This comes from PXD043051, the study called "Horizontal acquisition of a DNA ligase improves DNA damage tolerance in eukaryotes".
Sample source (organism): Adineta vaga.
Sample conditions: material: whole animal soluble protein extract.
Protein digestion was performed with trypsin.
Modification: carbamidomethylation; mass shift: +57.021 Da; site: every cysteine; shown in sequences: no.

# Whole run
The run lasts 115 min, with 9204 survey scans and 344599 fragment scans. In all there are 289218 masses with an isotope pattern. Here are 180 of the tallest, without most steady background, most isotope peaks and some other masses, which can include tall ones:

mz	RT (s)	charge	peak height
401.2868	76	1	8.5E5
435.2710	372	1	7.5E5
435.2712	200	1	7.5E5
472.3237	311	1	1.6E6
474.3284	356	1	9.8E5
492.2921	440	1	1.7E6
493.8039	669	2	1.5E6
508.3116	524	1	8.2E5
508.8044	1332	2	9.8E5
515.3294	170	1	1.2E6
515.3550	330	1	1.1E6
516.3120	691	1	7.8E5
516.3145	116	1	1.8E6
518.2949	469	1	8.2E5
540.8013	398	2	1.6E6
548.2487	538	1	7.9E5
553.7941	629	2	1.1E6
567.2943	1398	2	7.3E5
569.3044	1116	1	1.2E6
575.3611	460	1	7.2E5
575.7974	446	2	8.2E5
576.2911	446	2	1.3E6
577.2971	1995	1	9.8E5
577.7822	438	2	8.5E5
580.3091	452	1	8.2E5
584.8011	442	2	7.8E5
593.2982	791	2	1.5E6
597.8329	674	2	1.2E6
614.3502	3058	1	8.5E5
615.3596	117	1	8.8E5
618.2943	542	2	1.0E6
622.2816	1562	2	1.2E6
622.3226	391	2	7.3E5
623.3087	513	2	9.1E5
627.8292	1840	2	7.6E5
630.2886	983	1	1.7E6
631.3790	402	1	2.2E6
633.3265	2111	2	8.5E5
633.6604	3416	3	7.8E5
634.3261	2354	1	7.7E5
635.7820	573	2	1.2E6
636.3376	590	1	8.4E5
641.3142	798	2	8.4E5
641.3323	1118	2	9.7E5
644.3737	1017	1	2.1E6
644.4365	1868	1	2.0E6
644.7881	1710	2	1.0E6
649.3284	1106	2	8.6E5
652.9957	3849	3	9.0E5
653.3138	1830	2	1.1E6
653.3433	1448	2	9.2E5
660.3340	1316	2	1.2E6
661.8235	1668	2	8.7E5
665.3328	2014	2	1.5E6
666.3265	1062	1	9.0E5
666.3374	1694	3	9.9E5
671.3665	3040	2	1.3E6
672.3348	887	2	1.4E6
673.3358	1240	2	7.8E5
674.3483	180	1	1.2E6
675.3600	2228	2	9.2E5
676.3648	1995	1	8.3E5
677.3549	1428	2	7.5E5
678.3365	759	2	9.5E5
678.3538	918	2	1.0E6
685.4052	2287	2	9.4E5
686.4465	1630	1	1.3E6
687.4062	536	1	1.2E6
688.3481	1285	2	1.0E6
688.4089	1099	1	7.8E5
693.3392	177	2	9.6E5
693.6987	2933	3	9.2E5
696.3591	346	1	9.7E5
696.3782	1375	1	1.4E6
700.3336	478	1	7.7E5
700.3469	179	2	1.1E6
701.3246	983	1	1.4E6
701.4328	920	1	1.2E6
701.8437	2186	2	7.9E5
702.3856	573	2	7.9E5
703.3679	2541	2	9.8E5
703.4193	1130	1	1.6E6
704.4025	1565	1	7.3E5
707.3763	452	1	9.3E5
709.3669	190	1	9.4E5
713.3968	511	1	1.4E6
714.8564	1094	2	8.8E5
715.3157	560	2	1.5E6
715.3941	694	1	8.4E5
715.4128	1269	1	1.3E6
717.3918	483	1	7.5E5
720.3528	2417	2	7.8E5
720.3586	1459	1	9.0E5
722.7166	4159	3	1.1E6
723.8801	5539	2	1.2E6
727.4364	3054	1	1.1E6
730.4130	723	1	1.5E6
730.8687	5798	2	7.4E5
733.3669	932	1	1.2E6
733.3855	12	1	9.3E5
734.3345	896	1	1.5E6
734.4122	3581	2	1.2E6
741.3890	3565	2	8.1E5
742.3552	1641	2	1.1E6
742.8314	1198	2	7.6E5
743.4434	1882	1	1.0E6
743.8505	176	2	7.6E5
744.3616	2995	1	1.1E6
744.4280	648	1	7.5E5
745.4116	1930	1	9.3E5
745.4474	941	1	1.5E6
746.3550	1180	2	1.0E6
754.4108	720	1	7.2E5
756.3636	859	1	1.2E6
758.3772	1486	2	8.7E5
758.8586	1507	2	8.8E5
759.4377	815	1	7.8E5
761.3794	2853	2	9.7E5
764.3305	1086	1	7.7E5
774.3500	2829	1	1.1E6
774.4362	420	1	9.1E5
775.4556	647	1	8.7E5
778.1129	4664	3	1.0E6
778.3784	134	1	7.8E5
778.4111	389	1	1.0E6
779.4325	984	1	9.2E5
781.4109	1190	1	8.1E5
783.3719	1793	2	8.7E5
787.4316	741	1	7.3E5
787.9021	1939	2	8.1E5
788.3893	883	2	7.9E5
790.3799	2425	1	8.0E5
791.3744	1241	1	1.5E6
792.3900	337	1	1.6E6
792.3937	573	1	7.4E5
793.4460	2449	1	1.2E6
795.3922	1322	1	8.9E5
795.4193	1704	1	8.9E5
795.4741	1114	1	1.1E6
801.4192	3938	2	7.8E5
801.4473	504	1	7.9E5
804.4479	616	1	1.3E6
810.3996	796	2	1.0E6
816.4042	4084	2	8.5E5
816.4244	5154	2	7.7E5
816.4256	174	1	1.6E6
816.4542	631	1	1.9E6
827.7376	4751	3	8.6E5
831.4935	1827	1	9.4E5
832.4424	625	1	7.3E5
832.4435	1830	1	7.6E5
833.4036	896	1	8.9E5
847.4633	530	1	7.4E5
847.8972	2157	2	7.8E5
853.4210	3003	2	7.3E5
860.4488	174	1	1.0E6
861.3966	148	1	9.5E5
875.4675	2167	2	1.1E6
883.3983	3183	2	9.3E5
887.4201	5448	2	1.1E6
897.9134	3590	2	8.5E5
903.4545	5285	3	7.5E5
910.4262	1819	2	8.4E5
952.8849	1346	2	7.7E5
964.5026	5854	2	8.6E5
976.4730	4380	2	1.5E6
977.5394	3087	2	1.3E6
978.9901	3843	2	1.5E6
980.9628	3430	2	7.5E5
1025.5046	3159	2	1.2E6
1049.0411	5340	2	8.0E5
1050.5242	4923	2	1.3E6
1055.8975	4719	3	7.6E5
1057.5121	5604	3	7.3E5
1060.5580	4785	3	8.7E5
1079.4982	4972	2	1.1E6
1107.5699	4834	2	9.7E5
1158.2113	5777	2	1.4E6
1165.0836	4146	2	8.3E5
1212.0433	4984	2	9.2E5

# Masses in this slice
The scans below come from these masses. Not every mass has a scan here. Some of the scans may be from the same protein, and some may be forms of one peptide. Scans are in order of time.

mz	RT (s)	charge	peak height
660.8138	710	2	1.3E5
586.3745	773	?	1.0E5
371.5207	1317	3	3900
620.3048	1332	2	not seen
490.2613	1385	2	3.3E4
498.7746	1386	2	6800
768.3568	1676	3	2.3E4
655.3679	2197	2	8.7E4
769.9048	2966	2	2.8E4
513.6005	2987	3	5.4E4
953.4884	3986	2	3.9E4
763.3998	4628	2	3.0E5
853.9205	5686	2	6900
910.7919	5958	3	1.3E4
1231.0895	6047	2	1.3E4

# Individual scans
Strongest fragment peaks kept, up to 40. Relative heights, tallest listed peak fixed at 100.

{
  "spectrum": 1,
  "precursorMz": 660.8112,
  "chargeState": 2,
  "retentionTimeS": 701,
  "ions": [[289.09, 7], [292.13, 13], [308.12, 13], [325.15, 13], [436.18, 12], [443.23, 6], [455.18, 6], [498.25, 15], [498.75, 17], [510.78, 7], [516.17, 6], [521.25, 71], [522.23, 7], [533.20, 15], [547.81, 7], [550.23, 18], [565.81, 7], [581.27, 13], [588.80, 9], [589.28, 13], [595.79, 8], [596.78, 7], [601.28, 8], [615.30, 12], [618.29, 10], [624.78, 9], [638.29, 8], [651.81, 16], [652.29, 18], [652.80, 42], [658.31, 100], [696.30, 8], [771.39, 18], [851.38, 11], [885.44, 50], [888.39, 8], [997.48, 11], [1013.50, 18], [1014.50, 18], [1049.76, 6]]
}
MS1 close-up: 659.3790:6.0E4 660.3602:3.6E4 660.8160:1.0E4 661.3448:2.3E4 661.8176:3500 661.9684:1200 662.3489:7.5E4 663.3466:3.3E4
Marked peaks: y_4 at 521.25 | y_5 at 658.31 | y_6 at 771.39 | y_7 at 885.44 | y_8 at 1013.50 | b_3 at 308.12 | b_4 at 436.18 | b_5 at 550.23 | y_8-H2O²⁺ at 498.25 | y_8-NH3²⁺ at 498.75 | b_5-NH3 at 533.20 | a_5 at 522.23 | p-H2O²⁺ at 651.81 | p-NH3²⁺ at 652.29 | int(YQ) at 292.13 | y_8 iso1 at 1014.50
Possible sequences:
- SGYQNIHSVCR [99%]
From: PHD-type domain-containing protein (XAT740_LOCUS12445, A0A814FSC8, Adineta ricciae)

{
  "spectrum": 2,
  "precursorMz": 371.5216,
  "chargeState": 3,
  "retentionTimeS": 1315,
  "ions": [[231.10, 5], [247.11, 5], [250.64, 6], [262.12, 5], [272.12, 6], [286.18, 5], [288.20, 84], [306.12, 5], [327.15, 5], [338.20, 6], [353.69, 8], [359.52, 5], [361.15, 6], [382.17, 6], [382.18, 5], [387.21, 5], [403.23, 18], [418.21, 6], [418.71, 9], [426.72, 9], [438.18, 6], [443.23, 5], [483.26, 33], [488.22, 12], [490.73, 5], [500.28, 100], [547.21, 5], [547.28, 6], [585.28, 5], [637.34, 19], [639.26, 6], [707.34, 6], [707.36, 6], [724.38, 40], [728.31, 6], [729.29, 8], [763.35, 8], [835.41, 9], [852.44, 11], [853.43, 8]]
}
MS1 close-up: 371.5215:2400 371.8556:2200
Marked peaks: y_2 at 288.20 | y_3 at 403.23 | y_4 at 500.28 | y_5 at 637.34 | y_6 at 724.38 | y_7 at 852.44 | y_7²⁺ at 426.72 | y_4-NH3 at 483.26 | y_6-NH3 at 707.36 | y_6-H2O²⁺ at 353.69 | y_7-NH3 at 835.41 | y_7-NH3²⁺ at 418.21
Possible sequences:
- PYQSHPDLR [99%]
From: Acetyl-CoA hydrolase (BJG266_LOCUS37061, A0A816ADT8, Adineta steineri)

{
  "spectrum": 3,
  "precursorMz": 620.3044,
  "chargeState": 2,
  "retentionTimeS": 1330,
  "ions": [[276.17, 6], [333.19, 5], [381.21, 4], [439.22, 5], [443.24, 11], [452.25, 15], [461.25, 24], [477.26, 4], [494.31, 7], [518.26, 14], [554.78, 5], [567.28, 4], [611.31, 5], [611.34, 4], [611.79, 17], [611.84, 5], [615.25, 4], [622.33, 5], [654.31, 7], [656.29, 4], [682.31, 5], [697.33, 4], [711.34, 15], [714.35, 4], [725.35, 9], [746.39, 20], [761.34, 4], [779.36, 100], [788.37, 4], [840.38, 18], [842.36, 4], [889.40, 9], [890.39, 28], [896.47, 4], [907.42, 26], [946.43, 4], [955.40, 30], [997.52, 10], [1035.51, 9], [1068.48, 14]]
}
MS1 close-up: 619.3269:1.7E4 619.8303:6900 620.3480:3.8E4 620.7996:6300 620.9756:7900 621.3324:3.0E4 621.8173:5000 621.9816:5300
Marked peaks: y_3 at 381.21 | y_4 at 452.25 | y_5 at 567.28 | y_6 at 682.31 | y_7 at 779.36 | y_8 at 907.42 | y_9 at 1035.51 | y_9²⁺ at 518.26 | b_3 at 333.19 | b_4 at 461.25 | b_7 at 788.37 | b_9 at 946.43 | y_2-H2O at 276.17 | y_7-H2O at 761.34 | y_8-H2O at 889.40 | y_8-NH3 at 890.39 | b_4-H2O at 443.24 | b_8-NH3 at 842.36 | p-NH3²⁺ at 611.79
Possible sequences:
- GFKQPDDASFK [99%]
From: Acetyl-CoA hydrolase (BJG266_LOCUS37061, A0A816ADT8, Adineta steineri)

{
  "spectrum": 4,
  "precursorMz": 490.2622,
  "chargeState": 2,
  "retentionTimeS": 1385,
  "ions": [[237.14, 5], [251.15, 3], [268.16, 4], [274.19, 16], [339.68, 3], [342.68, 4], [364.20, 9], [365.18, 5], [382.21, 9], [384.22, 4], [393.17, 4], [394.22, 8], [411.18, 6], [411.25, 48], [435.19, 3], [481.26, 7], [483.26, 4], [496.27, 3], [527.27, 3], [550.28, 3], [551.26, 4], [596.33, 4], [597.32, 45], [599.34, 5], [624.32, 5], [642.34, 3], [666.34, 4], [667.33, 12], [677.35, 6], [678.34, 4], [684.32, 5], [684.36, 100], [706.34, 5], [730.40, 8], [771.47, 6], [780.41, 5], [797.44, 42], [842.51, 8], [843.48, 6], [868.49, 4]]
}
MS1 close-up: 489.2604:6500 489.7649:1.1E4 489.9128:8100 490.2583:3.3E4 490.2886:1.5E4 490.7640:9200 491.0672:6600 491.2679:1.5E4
Marked peaks: y_2 at 274.19 | y_3 at 411.25 | y_4 at 597.32 | y_5 at 684.36 | y_5²⁺ at 342.68 | y_6 at 797.44 | y_7 at 868.49 | b_6 at 706.34 | y_3-NH3 at 394.22 | y_5-H2O at 666.34 | y_5-NH3 at 667.33 | y_6-NH3 at 780.41 | b_4-H2O at 365.18 | b_5-H2O at 551.26 | a_3 at 268.16 | a_6 at 678.34 | p-H2O²⁺ at 481.26 | int(HV) at 237.14 | int(SWH-H2O) at 393.17 | int(SWH) at 411.18
Possible sequences:
- [-17.0265]-QALSWHVR [99%]
From: Acetyl-CoA hydrolase (BJG266_LOCUS37061, A0A816ADT8, Adineta steineri)

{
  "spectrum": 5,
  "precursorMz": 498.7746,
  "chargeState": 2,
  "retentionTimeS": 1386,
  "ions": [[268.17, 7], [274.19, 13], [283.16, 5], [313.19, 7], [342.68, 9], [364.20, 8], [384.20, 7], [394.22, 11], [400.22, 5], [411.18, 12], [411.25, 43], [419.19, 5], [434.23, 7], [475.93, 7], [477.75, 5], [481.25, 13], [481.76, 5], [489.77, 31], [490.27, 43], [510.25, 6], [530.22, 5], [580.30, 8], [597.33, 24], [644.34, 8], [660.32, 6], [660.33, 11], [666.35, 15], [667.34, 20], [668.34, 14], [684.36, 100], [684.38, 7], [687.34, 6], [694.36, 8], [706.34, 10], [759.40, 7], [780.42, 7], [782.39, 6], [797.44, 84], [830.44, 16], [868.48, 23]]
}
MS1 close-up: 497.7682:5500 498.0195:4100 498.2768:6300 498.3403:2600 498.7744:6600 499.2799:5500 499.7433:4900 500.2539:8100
Relative to scan 4, this peptide measures about 17.02 Da heavier. Recurring here: scan 4's y_2, y_3, y_4, y_5, y_5²⁺, y_6 and y_7.
Marked peaks: y_2 at 274.19 | y_3 at 411.25 | y_4 at 597.33 | y_5 at 684.36 | y_5²⁺ at 342.68 | y_6 at 797.44 | y_7 at 868.48 | b_3 at 313.19 | b_4 at 400.22 | y_3-NH3 at 394.22 | y_4-NH3 at 580.30 | y_5-H2O at 666.35 | y_5-NH3 at 667.34 | y_6-NH3 at 780.42 | b_6-NH3 at 706.34 | p-H2O²⁺ at 489.77 | int(SWH) at 411.18
Possible sequences:
- QALSWHVR [99%]
From: Acetyl-CoA hydrolase (BJG266_LOCUS37061, A0A816ADT8, Adineta steineri)

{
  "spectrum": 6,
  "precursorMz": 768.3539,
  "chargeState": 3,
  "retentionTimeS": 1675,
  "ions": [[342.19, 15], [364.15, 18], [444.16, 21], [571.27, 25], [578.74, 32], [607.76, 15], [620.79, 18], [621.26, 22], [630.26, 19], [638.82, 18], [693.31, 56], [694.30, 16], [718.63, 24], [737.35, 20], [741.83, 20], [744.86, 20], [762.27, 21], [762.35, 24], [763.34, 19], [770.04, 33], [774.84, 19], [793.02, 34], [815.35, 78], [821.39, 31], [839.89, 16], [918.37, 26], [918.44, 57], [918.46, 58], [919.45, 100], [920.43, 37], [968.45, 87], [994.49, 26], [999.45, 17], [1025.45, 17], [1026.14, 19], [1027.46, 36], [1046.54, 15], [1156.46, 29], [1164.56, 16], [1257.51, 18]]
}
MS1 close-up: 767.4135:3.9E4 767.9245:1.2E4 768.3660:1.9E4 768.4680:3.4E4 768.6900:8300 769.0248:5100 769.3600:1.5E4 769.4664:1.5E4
Marked peaks: nothing assigned
Possible sequences: none found

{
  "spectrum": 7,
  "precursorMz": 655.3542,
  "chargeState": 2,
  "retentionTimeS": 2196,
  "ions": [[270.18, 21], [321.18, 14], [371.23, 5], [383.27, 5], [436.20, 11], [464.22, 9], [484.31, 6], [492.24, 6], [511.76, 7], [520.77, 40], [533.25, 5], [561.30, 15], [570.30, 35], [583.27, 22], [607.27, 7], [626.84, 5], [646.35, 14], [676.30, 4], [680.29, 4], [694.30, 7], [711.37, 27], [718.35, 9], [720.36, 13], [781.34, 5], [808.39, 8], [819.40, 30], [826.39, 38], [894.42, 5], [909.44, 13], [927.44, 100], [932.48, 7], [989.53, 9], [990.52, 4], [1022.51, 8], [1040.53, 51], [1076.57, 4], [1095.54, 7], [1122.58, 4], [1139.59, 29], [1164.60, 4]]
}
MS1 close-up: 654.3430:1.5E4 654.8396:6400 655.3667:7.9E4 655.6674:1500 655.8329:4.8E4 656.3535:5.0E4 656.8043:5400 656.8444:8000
Marked peaks: y_3 at 321.18 | y_4 at 436.20 | y_5 at 583.27 | y_6 at 711.37 | y_7 at 826.39 | y_8 at 927.44 | y_8²⁺ at 464.22 | y_9 at 1040.53 | y_9²⁺ at 520.77 | y_10 at 1139.59 | y_10²⁺ at 570.30 | y_11²⁺ at 626.84 | b_3 at 270.18 | b_4 at 383.27 | b_5 at 484.31 | b_9 at 989.53 | b_10 at 1076.57 | y_7-H2O at 808.39 | y_8-H2O at 909.44 | y_9-H2O at 1022.51 | y_9-H2O²⁺ at 511.76 | y_10-NH3 at 1122.58 | y_10-H2O²⁺ at 561.30 | p-H2O²⁺ at 646.35 | int(TDKF) at 492.24
Possible sequences:
- GIVLTDKFDSSK [99%]
From: Acetyl-CoA hydrolase (BJG266_LOCUS37061, A0A816ADT8, Adineta steineri)

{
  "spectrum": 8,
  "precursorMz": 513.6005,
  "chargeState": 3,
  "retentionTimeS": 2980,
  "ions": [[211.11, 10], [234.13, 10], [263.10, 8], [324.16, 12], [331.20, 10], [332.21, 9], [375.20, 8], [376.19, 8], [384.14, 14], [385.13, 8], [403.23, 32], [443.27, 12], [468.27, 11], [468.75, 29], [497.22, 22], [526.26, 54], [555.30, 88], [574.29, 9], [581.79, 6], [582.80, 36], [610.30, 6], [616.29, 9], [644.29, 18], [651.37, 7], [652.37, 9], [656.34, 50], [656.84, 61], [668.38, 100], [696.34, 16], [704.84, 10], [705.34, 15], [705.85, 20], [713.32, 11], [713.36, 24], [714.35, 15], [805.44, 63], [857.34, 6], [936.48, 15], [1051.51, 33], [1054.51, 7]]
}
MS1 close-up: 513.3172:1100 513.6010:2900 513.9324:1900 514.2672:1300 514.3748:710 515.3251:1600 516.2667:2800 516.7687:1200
Marked peaks: y_3 at 331.20 | y_4 at 468.27 | y_5 at 555.30 | y_6 at 668.38 | y_7 at 805.44 | y_7²⁺ at 403.23 | y_8 at 936.48 | y_8²⁺ at 468.75 | y_9 at 1051.51 | y_9²⁺ at 526.26 | y_10²⁺ at 582.80 | y_11²⁺ at 656.34 | y_12²⁺ at 713.36 | b_3 at 375.20 | y_10-NH3²⁺ at 574.29 | y_12-NH3²⁺ at 704.84 | b_2-NH3 at 211.11 | b_9-NH3 at 1054.51 | int(SHV) at 324.16 | int(FID) at 376.19 | int(DMH) at 384.14 | int(IDMH) at 497.22 | y_11²⁺ iso1 at 656.84 | y_12-NH3²⁺ iso1 at 705.34 | y_12-NH3²⁺ iso2 at 705.85
Possible sequences:
- LNFIDMHLSHVGR [99%]
From: Acetyl-CoA hydrolase (BJG266_LOCUS37061, A0A816ADT8, Adineta steineri)

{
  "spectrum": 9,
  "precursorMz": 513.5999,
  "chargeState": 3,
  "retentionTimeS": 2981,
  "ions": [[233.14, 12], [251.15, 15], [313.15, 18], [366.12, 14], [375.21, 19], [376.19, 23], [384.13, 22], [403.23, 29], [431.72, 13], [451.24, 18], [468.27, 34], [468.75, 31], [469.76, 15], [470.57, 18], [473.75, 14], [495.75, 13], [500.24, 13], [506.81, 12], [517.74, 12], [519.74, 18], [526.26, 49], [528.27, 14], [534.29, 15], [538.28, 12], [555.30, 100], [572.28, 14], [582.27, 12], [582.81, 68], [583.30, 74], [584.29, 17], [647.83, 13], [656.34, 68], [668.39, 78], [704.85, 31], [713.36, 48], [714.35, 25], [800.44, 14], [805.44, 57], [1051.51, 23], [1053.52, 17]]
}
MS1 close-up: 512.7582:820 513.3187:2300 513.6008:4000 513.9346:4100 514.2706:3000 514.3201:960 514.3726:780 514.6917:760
Same precursor as scan 8 and at about the same time. Shared peaks include that scan's y_7, y_7²⁺, y_8²⁺, y_9, y_9²⁺, y_10²⁺, y_11²⁺ and y_12²⁺.
Marked peaks: y_4 at 468.27 | y_5 at 555.30 | y_6 at 668.39 | y_7 at 805.44 | y_7²⁺ at 403.23 | y_8²⁺ at 468.75 | y_9 at 1051.51 | y_9²⁺ at 526.26 | y_10²⁺ at 582.81 | y_11²⁺ at 656.34 | y_12²⁺ at 713.36 | b_3 at 375.21 | y_4-NH3 at 451.24 | y_5-NH3 at 538.28 | y_11-NH3²⁺ at 647.83 | y_12-NH3²⁺ at 704.85 | b_9-H2O at 1053.52 | int(HL) at 251.15 | int(FID) at 376.19 | int(DMH) at 384.13 | y_10²⁺ iso1 at 583.30
Possible sequences:
- LNFIDMHLSHVGR [99%]
From: Acetyl-CoA hydrolase (BJG266_LOCUS37061, A0A816ADT8, Adineta steineri)

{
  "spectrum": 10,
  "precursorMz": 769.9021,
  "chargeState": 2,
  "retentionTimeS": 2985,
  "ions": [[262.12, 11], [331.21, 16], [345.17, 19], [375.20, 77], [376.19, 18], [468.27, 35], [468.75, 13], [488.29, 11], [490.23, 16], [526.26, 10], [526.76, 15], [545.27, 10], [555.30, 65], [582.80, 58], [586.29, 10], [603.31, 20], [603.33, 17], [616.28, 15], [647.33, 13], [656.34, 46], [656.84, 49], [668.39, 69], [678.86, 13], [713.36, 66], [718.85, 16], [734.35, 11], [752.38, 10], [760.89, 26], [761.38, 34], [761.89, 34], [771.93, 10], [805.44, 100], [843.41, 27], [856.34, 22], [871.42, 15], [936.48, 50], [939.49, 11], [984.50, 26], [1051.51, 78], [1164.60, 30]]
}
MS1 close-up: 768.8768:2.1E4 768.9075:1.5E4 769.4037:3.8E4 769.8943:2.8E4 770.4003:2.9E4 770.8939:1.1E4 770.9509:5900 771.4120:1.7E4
Same neutral mass as scan 8, in a different charge state and at about the same time. The peaks in common include scan 8's y_7, y_8, y_8²⁺, y_9, y_9²⁺, y_10²⁺, y_11²⁺ and y_12²⁺.
Marked peaks: y_3 at 331.21 | y_4 at 468.27 | y_5 at 555.30 | y_6 at 668.39 | y_7 at 805.44 | y_8 at 936.48 | y_8²⁺ at 468.75 | y_9 at 1051.51 | y_9²⁺ at 526.26 | y_10 at 1164.60 | y_10²⁺ at 582.80 | y_11²⁺ at 656.34 | y_12²⁺ at 713.36 | b_3 at 375.20 | b_4 at 488.29 | b_5 at 603.31 | b_6 at 734.35 | b_7 at 871.42 | b_8 at 984.50 | y_11-H2O²⁺ at 647.33 | b_5-NH3 at 586.29 | p-H2O²⁺ at 760.89 | p-NH3²⁺ at 761.38 | int(NF) at 262.12 | int(FID) at 376.19 | int(NFID) at 490.23 | y_11²⁺ iso1 at 656.84
Possible sequences:
- LNFIDMHLSHVGR [99%]
From: Acetyl-CoA hydrolase (BJG266_LOCUS37061, A0A816ADT8, Adineta steineri)

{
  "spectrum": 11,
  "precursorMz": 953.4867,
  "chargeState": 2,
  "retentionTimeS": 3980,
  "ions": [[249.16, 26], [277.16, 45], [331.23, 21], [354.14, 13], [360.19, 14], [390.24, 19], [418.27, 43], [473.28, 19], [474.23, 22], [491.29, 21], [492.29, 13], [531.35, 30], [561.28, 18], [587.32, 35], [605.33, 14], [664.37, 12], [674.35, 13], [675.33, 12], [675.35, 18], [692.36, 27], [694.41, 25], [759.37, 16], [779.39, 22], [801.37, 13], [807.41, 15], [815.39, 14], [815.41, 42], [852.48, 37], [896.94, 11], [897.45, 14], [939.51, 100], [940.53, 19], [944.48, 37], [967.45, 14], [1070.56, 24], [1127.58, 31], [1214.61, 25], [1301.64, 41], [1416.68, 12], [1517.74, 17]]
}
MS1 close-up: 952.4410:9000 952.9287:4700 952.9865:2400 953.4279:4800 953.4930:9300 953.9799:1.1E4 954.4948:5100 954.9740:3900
Marked peaks: y_3 at 331.23 | y_4 at 418.27 | y_5 at 531.35 | y_6 at 694.41 | y_8 at 852.48 | y_9 at 939.51 | y_10 at 1070.56 | y_11 at 1127.58 | y_12 at 1214.61 | y_13 at 1301.64 | y_16²⁺ at 815.41 | y_17²⁺ at 896.94 | b_2 at 277.16 | b_3 at 390.24 | b_4 at 491.29 | b_5 at 605.33 | b_6 at 692.36 | b_7 at 779.39 | b_9 at 967.45 | b_4-H2O at 473.28 | b_5-H2O at 587.32 | b_6-H2O at 674.35 | b_6-NH3 at 675.33 | a_2 at 249.16 | p-H2O²⁺ at 944.48
Possible sequences:
- IYLTNSSGMSGTYLSLAK [99%]
From: Acetyl-CoA hydrolase (BJG266_LOCUS37061, A0A816ADT8, Adineta steineri)

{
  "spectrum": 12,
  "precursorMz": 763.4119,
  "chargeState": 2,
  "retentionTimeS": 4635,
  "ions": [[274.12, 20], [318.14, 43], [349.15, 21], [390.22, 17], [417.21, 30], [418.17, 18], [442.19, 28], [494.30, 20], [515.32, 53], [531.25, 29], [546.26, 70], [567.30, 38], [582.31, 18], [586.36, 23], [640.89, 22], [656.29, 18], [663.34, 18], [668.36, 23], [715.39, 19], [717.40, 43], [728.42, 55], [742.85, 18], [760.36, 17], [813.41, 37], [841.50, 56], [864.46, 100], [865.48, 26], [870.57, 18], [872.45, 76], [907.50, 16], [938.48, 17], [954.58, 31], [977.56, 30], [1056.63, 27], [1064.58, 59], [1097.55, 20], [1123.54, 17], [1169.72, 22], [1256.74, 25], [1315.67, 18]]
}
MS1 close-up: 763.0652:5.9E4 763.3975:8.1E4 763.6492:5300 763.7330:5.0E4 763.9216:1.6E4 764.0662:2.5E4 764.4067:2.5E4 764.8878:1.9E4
Marked peaks: y_5 at 515.32 | y_6 at 586.36 | y_7 at 717.40 | y_8 at 864.46 | y_9 at 977.56 | y_10 at 1064.58 | b_3 at 349.15 | b_5-H2O at 531.25
Possible sequences:
- NAYISIFMAPSIAK [99%]
From: Acetyl-CoA hydrolase (BJG266_LOCUS37061, A0A816ADT8, Adineta steineri)

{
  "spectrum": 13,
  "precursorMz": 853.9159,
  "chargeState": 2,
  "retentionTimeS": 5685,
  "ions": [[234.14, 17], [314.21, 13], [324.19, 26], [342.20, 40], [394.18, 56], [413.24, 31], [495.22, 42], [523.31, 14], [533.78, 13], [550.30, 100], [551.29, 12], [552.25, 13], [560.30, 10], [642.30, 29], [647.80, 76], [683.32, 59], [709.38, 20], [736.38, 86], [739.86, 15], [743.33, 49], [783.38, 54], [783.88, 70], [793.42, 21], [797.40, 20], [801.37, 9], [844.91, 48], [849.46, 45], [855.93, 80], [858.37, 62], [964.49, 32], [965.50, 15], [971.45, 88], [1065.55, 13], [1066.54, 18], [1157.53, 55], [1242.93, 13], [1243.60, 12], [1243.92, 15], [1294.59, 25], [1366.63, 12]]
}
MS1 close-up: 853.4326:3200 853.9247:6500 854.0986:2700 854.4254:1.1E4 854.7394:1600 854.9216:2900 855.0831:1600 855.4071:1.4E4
Marked peaks: y_2 at 234.14 | y_3 at 394.18 | y_4 at 495.22 | y_5 at 642.30 | y_6 at 743.33 | y_7 at 858.37 | y_8 at 971.45 | y_9 at 1157.53 | y_10 at 1294.59 | y_10²⁺ at 647.80 | y_11²⁺ at 683.32 | y_12²⁺ at 739.86 | y_13²⁺ at 783.38 | b_3 at 342.20 | b_4 at 413.24 | b_5 at 550.30 | b_6 at 736.38 | b_7 at 849.46 | b_8 at 964.49 | b_3-H2O at 324.19 | a_3 at 314.21 | p-H2O²⁺ at 844.91 | int(HWLD) at 552.25 | y_13²⁺ iso1 at 783.88
Possible sequences:
- [+42.0106]-VSIAHWLDTFTCSK [99%]
From: PHD-type domain-containing protein (XAT740_LOCUS12445, A0A814FSC8, Adineta ricciae)

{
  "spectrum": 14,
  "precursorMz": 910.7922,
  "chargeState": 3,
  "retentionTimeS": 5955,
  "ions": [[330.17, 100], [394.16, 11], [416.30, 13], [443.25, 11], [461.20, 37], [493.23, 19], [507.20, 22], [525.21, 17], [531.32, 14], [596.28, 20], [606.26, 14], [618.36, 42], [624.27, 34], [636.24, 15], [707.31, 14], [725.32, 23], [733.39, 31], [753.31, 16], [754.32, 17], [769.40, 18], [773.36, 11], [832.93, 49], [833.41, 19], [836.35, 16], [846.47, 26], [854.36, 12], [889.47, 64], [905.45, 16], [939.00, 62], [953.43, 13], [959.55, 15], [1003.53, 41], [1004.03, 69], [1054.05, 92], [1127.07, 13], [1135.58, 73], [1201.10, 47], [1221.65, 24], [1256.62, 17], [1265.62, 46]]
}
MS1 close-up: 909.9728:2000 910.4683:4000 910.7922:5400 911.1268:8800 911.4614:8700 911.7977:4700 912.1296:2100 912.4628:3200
Marked peaks: y_3 at 416.30 | y_4 at 531.32 | y_5 at 618.36 | y_6 at 733.39 | y_7 at 846.47 | y_8 at 959.55 | y_10 at 1221.65 | y_14²⁺ at 832.93 | y_15²⁺ at 889.47 | y_16²⁺ at 939.00 | y_17²⁺ at 1003.53 | y_18²⁺ at 1054.05 | y_19²⁺ at 1135.58 | y_20²⁺ at 1201.10 | y_21²⁺ at 1265.62 | b_3 at 330.17 | b_4 at 461.20 | b_5 at 624.27 | b_6 at 725.32 | b_7 at 854.36 | b_8 at 953.43 | y_19-NH3²⁺ at 1127.07 | y_21-H2O²⁺ at 1256.62 | b_5-H2O at 606.26 | b_6-H2O at 707.31 | b_7-H2O at 836.35 | a_5 at 596.28 | int(TEVI) at 443.25 | int(YTEV) at 493.23 | y_17²⁺ iso1 at 1004.03
Possible sequences:
- SIEMYTEVIQDSIFDLLDSDKLR [99%]
From: Acetyl-CoA hydrolase (BJG266_LOCUS37061, A0A816ADT8, Adineta steineri)

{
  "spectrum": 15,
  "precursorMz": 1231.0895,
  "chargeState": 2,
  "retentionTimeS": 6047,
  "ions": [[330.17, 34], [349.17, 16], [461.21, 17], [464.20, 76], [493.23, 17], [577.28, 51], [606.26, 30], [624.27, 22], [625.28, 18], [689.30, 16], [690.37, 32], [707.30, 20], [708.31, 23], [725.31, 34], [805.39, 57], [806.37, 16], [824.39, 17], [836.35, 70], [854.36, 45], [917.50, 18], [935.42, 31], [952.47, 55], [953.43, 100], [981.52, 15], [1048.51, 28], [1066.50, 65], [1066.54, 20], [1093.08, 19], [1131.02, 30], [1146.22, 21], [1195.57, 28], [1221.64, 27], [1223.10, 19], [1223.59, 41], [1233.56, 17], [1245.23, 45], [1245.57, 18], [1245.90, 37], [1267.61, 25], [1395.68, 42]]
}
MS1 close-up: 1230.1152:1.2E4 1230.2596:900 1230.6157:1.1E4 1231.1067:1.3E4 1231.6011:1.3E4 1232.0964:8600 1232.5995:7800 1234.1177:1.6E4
Against scan 14, the neutral mass is about 269.19 Da lighter. The peaks in common include scan 14's b_3, b_4, b_5, b_6, b_7 and b_8. Shifted by that mass: that scan's y_5 to 349.17 (y_3 here), y_6 to 464.20 (y_4 here), y_7 to 577.28 (y_5 here), y_8 to 690.37 (y_6 here), y_10 to 952.47 (y_8 here).
Marked peaks: y_3 at 349.17 | y_4 at 464.20 | y_5 at 577.28 | y_6 at 690.37 | y_7 at 805.39 | y_8 at 952.47 | y_11 at 1267.61 | y_12 at 1395.68 | y_19²⁺ at 1131.02 | b_3 at 330.17 | b_4 at 461.21 | b_5 at 624.27 | b_6 at 725.31 | b_7 at 854.36 | b_8 at 953.43 | b_9 at 1066.50 | b_5-H2O at 606.26 | b_6-H2O at 707.30 | b_7-H2O at 836.35 | b_8-H2O at 935.42 | b_9-H2O at 1048.51 | int(YTEV) at 493.23
Possible sequences:
- SIEMYTEVIQDSIFDLLDSDK [99%]
From: Acetyl-CoA hydrolase (BJG266_LOCUS37061, A0A816ADT8, Adineta steineri)

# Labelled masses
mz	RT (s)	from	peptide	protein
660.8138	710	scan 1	SGYQNIHSVCR	PHD-type domain-containing protein (A0A814FSC8)
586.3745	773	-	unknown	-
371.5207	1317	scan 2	PYQSHPDLR	Acetyl-CoA hydrolase (A0A816ADT8)
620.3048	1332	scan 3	GFKQPDDASFK	Acetyl-CoA hydrolase (A0A816ADT8)
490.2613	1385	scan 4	[-17.0265]-QALSWHVR	Acetyl-CoA hydrolase (A0A816ADT8)
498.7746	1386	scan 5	QALSWHVR	Acetyl-CoA hydrolase (A0A816ADT8)
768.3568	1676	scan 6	unknown	-
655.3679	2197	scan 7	GIVLTDKFDSSK	Acetyl-CoA hydrolase (A0A816ADT8)
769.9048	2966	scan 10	LNFIDMHLSHVGR	Acetyl-CoA hydrolase (A0A816ADT8)
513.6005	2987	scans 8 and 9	LNFIDMHLSHVGR	Acetyl-CoA hydrolase (A0A816ADT8)
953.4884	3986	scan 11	IYLTNSSGMSGTYLSLAK	Acetyl-CoA hydrolase (A0A816ADT8)
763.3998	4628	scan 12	NAYISIFMAPSIAK	Acetyl-CoA hydrolase (A0A816ADT8)
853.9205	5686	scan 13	[+42.0106]-VSIAHWLDTFTCSK	PHD-type domain-containing protein (A0A814FSC8)
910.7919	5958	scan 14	SIEMYTEVIQDSIFDLLDSDKLR	Acetyl-CoA hydrolase (A0A816ADT8)
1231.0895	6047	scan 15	SIEMYTEVIQDSIFDLLDSDK	Acetyl-CoA hydrolase (A0A816ADT8)

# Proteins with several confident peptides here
- Scans 1 and 13: 2 peptides of PHD-type domain-containing protein (XAT740_LOCUS12445, A0A814FSC8, Adineta ricciae). These scans cover residues 2-15 and 23-33 of its 1185 residues.
- Scans 2, 3, 4, 5, 7, 8, 9, 10, 11, 12, 14 and 15: 9 peptides of Acetyl-CoA hydrolase (BJG266_LOCUS37061, A0A816ADT8, Adineta steineri). These scans cover residues 105-113, 121-133, 159-176, 230-252, 300-322, 407-420 and 500-507 of its 544 residues.